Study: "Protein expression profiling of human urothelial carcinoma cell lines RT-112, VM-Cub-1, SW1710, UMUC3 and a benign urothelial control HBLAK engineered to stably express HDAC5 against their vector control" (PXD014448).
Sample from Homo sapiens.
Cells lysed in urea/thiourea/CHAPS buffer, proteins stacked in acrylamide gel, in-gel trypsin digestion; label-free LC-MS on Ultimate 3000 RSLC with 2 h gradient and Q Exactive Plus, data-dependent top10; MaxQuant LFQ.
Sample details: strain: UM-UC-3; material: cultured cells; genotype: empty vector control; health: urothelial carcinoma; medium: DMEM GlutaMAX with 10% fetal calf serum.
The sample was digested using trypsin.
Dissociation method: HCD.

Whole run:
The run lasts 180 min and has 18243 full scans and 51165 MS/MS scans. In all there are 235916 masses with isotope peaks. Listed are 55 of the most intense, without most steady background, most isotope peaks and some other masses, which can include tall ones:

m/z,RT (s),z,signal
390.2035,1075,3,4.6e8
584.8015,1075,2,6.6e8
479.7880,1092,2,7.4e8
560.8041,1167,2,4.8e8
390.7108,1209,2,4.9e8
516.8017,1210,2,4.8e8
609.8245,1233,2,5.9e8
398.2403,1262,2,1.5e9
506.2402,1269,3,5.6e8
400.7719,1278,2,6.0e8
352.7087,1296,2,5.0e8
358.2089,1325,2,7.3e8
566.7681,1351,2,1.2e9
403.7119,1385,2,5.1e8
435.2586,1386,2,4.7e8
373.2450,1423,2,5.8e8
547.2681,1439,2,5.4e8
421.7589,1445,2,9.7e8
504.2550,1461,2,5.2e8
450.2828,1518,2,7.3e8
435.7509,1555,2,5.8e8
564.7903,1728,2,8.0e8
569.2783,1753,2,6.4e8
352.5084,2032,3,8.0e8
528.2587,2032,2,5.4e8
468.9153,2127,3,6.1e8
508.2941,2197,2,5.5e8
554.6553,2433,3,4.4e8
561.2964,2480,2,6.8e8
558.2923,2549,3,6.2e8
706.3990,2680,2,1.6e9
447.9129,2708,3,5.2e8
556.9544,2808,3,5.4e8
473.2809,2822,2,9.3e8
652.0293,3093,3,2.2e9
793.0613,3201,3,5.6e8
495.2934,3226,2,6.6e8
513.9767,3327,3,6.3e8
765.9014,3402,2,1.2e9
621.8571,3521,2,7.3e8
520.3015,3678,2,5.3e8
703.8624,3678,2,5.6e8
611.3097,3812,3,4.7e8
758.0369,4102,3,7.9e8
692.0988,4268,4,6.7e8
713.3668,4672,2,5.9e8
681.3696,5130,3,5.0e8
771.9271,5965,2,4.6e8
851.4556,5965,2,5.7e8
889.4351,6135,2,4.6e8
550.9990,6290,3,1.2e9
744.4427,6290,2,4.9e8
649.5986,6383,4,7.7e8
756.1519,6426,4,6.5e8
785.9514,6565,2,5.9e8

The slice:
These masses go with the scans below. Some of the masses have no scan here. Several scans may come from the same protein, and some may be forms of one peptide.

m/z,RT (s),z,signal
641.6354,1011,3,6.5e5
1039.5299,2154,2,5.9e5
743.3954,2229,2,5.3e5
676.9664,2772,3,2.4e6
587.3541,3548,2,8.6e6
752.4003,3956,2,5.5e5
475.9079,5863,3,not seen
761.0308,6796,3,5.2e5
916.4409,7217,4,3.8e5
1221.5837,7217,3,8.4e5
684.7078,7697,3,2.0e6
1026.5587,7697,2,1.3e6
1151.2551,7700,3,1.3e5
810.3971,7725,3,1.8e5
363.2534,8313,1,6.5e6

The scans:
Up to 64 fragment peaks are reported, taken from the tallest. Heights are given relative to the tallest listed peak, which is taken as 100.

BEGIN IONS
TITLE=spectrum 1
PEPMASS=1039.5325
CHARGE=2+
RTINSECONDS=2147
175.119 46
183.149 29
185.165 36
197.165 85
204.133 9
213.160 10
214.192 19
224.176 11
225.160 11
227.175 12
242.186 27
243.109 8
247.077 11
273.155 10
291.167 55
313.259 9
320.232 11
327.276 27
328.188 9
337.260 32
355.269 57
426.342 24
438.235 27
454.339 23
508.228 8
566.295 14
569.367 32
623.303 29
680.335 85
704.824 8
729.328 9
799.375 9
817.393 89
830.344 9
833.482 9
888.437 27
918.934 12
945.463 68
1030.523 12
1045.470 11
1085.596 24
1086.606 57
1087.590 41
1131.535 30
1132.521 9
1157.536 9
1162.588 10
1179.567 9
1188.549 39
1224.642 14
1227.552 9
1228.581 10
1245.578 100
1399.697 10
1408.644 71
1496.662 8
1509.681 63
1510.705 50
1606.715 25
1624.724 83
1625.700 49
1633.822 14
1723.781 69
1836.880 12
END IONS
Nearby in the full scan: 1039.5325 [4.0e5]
Ion assignments: internal IV-CO (185.165); y2 (204.133); internal IV (213.160); a2 (214.192); b2-H2O (224.176); b2-NH3 (225.160); internal II (227.175); b2 (242.186); internal GGGA (243.109); y3-H2O (273.155); y3 (291.167); a3 (327.276); internal IVD (328.188); b3-H2O (337.260); b3 (355.269); a4 (426.342); y4 (438.235); b4 (454.339); y6 (566.295); b5 (569.367); y7 (623.303); y8 (680.335); y15²⁺ (704.824); y9-H2O (799.375); y9 (817.393); b7 (833.482); y10 (888.437); y19²⁺ (918.934); y11 (945.463); precursor-H2O²⁺ (1030.523); y12 (1131.535); y13 (1188.549); y14-H2O (1227.552); y14 (1245.578); y15 (1408.644); y16 (1509.681); y17-H2O (1606.715); y17 (1624.724); y18 (1723.781); y19 (1836.880)
Best match: KIIVDTYGGWGAHGGGAFSGK - almost certain, 99%

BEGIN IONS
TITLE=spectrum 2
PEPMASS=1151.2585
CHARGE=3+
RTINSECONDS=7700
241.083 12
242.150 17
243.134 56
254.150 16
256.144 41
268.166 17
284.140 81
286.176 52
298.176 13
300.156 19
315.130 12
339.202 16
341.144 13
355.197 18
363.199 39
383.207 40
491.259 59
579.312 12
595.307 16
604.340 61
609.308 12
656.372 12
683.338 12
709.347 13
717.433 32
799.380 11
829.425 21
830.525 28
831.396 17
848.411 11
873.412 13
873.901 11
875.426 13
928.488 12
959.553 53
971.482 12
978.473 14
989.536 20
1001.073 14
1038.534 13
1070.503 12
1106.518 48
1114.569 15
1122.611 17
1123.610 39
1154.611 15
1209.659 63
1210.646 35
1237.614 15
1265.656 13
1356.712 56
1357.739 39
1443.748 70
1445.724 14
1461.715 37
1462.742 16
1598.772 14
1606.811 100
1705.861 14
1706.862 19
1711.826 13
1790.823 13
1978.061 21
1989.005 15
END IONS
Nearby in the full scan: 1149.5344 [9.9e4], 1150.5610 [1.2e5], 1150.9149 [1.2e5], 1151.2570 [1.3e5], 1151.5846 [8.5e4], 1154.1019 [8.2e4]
Ion assignments: internal LQ (242.150); b2 (243.134); internal PW-CO (256.144); internal PW (284.140); internal PEK (355.197); y3 (363.199); internal PWV (383.207); y4 (491.259); y5 (604.340); internal PEKQAE (683.338); y6 (717.433); y7 (830.525); y8 (959.553); b9 (1038.534); y9 (1122.611); y9 iso1 (1123.610); y10 (1209.659); y11 (1356.712); y12 (1443.748); b12 (1461.715); y13 (1606.811); y14 (1705.861); y14 iso1 (1706.862); y16 (1989.005)
Best match: EILPEKQAEFFEPWVYSFSYELILQSTR isolated at M+2 - almost certain, 99%

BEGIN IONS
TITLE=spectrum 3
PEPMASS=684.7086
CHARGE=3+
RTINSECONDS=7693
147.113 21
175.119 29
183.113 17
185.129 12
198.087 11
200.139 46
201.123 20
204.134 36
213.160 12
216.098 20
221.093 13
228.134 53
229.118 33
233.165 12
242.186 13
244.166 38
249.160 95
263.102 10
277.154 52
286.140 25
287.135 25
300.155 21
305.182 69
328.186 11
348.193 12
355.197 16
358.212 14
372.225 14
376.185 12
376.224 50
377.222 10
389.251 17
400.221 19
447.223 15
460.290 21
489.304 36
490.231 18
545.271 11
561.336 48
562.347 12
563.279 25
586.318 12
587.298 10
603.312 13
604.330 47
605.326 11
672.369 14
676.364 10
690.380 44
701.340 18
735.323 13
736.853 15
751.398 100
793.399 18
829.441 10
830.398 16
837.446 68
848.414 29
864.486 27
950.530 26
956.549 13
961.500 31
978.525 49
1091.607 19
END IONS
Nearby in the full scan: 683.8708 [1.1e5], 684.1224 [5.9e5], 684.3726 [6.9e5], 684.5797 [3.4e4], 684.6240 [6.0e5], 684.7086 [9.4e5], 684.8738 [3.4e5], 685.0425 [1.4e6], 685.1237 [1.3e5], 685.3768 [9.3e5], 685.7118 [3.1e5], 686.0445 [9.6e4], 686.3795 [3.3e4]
Ion assignments: y1 (147.113); internal LA (185.129); internal ASG-H2O (198.087); internal IN-CO (200.139); internal ID-CO (201.123); y2 (204.134); internal ASG (216.098); internal IN (228.134); internal ID (229.118); a2 (249.160); internal FD (263.102); b2 (277.154); internal IDG (286.140); internal ASGA (287.135); internal AID (300.155); y3 (305.182); b3 (348.193); y4-H2O (358.212); internal IFD (376.185); internal FDIA (447.223); y5 (489.304); internal NIFD (490.231); b6-H2O (545.271); b6 (563.279); y6-H2O (586.318); y6-NH3 (587.298); y6 (604.330); b7 (676.364); y7 (751.398); b9-H2O (830.398); b9 (848.414); y8 (864.486); b10 (961.500); y9 (978.525); y10 (1091.607)
Best match: YLASGAIDGIINIFDIATGK - almost certain, 99%

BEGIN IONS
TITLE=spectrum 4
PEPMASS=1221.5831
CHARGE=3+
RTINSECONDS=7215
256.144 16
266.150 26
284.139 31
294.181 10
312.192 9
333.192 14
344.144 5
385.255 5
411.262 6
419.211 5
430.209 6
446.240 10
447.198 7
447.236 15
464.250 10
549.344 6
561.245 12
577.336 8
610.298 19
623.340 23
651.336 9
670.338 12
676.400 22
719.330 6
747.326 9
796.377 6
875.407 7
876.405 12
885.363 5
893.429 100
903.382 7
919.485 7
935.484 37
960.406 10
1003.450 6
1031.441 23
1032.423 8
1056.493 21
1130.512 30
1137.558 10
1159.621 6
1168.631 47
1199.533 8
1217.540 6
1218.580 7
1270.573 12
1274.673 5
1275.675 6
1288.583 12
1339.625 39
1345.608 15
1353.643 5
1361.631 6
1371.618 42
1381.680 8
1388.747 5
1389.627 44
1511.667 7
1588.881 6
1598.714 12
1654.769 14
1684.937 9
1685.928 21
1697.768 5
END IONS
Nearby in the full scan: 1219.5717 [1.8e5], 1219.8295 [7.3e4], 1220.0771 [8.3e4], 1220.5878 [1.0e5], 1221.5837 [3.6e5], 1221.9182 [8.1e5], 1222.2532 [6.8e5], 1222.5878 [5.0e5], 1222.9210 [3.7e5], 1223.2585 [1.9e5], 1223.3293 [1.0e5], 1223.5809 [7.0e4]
Ion assignments: internal PW-CO (256.144); internal PPA (266.150); internal PW (284.139); internal PTL-H2O (294.181); internal PTL (312.192); y2 (333.192); b3 (344.144); internal PTLV (411.262); y3-NH3 (430.209); y3 (447.236); internal PPAPT (464.250); internal PWYN (561.245); internal PPAPTL (577.336); y4 (610.298); internal PWYNW (747.326); y5 (796.377); y6 (893.429); b8 (903.382); b9 (960.406); a10 (1003.450); b10 (1031.441); y7 (1056.493); b11 (1130.512); y19²⁺ (1137.558); b12-H2O (1199.533); b12 (1217.540); b13-H2O (1270.573); b13 (1288.583); y9 (1339.625); a14 (1361.631); b14-H2O (1371.618); b14 (1389.627); y11 (1511.667); y12 (1598.714); b17 (1654.769); y13 (1697.768)
Best match: DLDFSTSHGAVSATPPAPTLVSGDPWYPWYNWK - almost certain, 99%

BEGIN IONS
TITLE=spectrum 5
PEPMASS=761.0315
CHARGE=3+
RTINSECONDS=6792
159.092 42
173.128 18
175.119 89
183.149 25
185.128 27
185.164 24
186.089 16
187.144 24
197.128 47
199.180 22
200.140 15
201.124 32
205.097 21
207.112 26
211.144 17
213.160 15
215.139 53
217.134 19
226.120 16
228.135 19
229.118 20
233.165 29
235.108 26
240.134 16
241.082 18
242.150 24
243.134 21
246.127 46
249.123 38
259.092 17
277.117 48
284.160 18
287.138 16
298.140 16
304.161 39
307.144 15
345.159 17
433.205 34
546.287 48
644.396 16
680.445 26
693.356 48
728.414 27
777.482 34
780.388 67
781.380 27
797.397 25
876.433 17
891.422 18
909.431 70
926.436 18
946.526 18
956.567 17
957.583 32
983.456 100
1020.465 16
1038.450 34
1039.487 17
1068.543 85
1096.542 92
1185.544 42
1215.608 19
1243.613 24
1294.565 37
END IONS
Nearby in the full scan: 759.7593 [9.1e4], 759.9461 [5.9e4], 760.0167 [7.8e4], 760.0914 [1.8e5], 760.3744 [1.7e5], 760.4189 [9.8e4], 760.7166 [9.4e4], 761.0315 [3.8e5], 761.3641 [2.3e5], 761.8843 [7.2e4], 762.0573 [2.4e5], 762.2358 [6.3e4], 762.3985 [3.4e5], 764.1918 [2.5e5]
Ion assignments: y1 (175.119); internal LP-CO (183.149); a2 (197.128); b2-H2O (207.112); internal LP (211.144); internal IE-CO (215.139); internal SF (235.108); internal EE-H2O (241.082); internal IE (243.134); internal FE-CO (249.123); internal EE (259.092); internal FE (277.117); y2-NH3 (287.138); y2 (304.161); y3 (433.205); y4 (546.287); y5 (693.356); y6 (780.388); b7 (797.397); y7-H2O (891.422); y7 (909.431); b8 (926.436); b9 (983.456); y8-H2O (1020.465); a10 (1068.543); b10 (1096.542); y9 (1185.544); a11 (1215.608); b11 (1243.613)
Best match: [-17.0265]-QLPFRGDEGIFEESFIEER - almost certain, 99%

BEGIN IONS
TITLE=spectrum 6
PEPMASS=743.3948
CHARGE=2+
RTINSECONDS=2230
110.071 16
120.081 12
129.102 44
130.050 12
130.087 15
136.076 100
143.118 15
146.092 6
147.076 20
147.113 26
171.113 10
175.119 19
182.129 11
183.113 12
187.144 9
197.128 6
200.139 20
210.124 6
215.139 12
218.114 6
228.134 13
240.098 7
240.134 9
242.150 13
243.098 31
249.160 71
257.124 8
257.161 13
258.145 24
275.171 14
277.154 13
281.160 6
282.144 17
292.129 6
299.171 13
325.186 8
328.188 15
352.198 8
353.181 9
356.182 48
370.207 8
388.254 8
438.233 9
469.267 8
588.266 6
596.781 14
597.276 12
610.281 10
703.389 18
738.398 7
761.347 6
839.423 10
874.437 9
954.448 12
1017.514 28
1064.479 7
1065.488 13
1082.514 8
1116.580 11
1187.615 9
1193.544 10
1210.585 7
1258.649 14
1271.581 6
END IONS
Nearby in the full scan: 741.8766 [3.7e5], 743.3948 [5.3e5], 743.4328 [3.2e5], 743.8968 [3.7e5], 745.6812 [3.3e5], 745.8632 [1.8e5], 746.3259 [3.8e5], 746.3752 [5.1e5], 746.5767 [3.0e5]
Ion assignments: imm. F (120.081); y1 (175.119); a2 (200.139); b2-H2O (210.124); b2 (228.134); internal VAA (242.150); b3-H2O (281.160); b3-NH3 (282.144); b3 (299.171); internal PQV (325.186); b4-H2O (352.198); b4-NH3 (353.181); b4 (370.207); y6 (703.389); y9 (1017.514); y10 (1116.580); y11 (1187.615); y12 (1258.649)
Best match: QVAAVGQEPQVFGR - highly likely, 90%

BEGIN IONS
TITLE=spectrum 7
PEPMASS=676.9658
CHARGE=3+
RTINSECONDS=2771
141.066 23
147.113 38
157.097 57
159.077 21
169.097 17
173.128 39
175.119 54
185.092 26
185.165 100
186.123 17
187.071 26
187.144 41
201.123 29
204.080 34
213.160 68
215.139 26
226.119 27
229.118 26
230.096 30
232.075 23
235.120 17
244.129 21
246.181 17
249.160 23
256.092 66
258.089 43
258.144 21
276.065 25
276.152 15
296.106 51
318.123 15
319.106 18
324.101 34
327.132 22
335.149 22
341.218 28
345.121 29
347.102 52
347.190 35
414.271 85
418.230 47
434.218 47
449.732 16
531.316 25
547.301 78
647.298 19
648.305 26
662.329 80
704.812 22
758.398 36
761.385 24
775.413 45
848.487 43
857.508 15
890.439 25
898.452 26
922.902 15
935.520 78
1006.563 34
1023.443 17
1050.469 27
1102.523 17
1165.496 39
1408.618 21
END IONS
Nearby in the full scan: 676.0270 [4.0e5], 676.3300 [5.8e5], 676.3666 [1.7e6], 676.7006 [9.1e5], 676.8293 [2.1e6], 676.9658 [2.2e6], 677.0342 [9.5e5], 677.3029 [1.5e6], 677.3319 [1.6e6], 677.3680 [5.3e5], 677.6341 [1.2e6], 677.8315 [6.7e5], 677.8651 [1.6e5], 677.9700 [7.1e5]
Ion assignments: a2 (157.097); y1 (175.119); b2 (185.092); y2-NH3 (318.123); y2 (335.149); b3 (345.121); y3 (434.218); y4 (547.301); y10²⁺ (647.298); y5 (662.329); y11²⁺ (704.812); y6 (775.413); y7 (890.439); y14²⁺ (922.902); y8 (1050.469); y9 (1165.496); y11 (1408.618)
Best match: SPC[+57.0215]YIDKDC[+57.0215]DLDIVC[+57.0215]R - almost certain, 99%

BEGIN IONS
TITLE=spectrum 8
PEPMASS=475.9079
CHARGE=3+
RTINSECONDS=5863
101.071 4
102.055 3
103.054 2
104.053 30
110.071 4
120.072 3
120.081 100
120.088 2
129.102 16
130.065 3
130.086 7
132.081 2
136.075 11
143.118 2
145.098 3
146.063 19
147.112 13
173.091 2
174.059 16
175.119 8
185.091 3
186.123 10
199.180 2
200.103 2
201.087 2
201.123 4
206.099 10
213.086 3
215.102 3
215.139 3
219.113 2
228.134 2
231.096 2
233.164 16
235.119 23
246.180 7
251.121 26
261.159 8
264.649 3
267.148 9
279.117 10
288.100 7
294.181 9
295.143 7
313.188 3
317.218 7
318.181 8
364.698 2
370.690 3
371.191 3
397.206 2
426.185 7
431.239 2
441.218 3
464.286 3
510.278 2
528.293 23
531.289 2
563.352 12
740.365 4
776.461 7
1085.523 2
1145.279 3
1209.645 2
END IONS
Ion assignments: imm. M (104.053); imm. H (110.071); imm. F (120.081); y1-H2O (129.102); y1-NH3 (130.086); y1 (147.112); internal PD-CO (185.091); internal PD (213.086); internal FL-CO (233.164); internal PH (235.119); a2 (251.121); internal FL (261.159); y4²⁺ (264.649); internal FF-CO (267.148); b2 (279.117); y2 (294.181); internal FF (295.143); y6²⁺ (370.690); b3 (426.185); y3 (431.239); y4 (528.293); y6 (740.365)
Best match: MFFLFPDPHFK - almost certain, 99%

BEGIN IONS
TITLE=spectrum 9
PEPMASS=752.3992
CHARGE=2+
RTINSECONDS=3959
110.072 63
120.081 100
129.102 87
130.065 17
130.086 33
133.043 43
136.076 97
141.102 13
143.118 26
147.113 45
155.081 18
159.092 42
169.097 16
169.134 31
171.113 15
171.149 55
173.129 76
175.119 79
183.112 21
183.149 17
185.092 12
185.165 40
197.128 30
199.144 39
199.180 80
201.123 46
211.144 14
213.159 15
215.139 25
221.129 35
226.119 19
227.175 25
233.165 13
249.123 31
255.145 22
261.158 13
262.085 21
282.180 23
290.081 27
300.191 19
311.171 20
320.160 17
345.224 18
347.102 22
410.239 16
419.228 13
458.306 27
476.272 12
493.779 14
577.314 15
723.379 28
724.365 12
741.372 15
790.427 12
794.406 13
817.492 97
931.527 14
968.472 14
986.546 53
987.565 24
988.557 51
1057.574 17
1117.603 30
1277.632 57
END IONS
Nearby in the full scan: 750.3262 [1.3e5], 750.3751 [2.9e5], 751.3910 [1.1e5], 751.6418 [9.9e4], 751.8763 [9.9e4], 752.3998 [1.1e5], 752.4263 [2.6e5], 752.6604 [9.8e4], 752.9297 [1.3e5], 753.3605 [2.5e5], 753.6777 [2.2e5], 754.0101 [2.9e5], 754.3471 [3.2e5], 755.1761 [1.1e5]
Ion assignments: imm. C(cam) (133.043); imm. Y (136.076); y1 (175.119); a2 (199.180); b2 (227.175); y3 (345.224); internal C[+57.0215]EG (347.102); y4 (458.306); y7 (817.492); y8 (931.527); y9 (988.557); y10 (1117.603); y11 (1277.632)
Best match: LIC[+57.0215]EGNPYVLGIR - highly likely, 90%

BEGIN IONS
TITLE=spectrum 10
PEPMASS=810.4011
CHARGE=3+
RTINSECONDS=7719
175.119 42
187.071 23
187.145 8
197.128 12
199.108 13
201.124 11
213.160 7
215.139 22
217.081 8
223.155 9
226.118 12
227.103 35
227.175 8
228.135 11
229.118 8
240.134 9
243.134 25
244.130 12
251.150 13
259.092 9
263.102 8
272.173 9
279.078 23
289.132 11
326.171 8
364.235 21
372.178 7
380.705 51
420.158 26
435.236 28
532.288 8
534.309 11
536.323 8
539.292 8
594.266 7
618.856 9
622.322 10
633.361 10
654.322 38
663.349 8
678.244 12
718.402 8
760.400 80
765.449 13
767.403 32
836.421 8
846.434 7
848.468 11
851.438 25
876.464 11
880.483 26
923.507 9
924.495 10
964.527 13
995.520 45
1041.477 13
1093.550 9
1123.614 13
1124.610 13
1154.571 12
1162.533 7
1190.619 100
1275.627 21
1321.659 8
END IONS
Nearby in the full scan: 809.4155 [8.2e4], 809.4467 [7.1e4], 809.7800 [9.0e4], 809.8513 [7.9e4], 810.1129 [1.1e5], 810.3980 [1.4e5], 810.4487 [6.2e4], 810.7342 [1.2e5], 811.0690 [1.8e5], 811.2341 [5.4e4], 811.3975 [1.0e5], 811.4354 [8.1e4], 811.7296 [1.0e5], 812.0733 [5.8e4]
Ion assignments: a2 (279.078); internal PEV (326.171); internal LLH (364.235); internal LEE (372.178); y6²⁺ (380.705); b3 (420.158); y3 (435.236); y4 (534.309); y5 (663.349); b5 (678.244); y6 (760.400); y15²⁺ (876.464); b8 (1041.477); b9 (1154.571); y10 (1162.533); y11 (1275.627)
Best match: C[+39.9949]YLEELLHILTDADPEVC[+57.0215]KK - about even, 40% or something unlisted - about even, 60%

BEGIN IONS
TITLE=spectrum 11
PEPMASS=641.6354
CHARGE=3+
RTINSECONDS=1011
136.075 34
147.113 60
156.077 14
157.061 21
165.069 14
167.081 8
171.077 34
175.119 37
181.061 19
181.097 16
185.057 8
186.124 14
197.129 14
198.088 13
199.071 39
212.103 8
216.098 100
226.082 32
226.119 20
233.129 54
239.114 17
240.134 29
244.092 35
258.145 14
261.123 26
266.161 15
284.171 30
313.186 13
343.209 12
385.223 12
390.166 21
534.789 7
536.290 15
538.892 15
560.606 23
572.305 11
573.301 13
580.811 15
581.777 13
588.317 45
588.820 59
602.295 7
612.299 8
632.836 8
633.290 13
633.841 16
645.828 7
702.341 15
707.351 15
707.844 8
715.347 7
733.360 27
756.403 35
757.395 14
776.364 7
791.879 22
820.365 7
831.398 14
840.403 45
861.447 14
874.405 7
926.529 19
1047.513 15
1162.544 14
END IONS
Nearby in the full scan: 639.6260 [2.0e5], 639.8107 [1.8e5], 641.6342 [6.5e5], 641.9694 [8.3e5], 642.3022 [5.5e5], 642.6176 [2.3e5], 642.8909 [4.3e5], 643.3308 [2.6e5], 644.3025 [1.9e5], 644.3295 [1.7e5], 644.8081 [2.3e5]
Ion assignments: imm. Y (136.075); y1 (147.113); a2 (216.098); b2-H2O (226.082); b2 (244.092); y2-H2O (266.161); y2 (284.171); y3 (385.223); internal EPY (390.166); y14³⁺ (560.606); y10²⁺ (581.777); internal PYEKD (633.290); y11²⁺ (645.828); y6-H2O (715.347); y6 (733.360); y13²⁺ (791.879); b14²⁺ (820.365); y14-H2O²⁺ (831.398); y14²⁺ (840.403); y9 (1047.513); y10 (1162.544)
Best match: NEPYEKDGEKGQYTHK - almost certain, 99%

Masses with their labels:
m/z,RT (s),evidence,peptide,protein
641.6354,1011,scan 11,NEPYEKDGEKGQYTHK,PITPNB (or a close relative)
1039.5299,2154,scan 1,KIIVDTYGGWGAHGGGAFSGK,MAT2A (or a close relative)
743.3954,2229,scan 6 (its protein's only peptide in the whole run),QVAAVGQEPQVFGR,TAP1 (rests on one peptide)
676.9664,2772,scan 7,SPC[+57.0215]YIDKDC[+57.0215]DLDIVC[+57.0215]R,ALDH3A2
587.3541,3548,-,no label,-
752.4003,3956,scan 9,LIC[+57.0215]EGNPYVLGIR,PYROXD1
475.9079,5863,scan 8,MFFLFPDPHFK,METTL1
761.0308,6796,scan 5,[-17.0265]-QLPFRGDEGIFEESFIEER,SNX12
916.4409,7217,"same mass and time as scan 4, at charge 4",DLDFSTSHGAVSATPPAPTLVSGDPWYPWYNWK,MRPS18B
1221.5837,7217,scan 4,DLDFSTSHGAVSATPPAPTLVSGDPWYPWYNWK,MRPS18B
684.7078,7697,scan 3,YLASGAIDGIINIFDIATGK,SKIC8
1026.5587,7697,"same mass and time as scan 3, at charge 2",YLASGAIDGIINIFDIATGK,SKIC8
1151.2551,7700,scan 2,EILPEKQAEFFEPWVYSFSYELILQSTR isolated at M+2,PRKDC
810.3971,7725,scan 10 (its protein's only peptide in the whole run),C[+39.9949]YLEELLHILTDADPEVC[+57.0215]KK (only a guess),"NCKIPSD, if the peptide is right (rests on one peptide)"
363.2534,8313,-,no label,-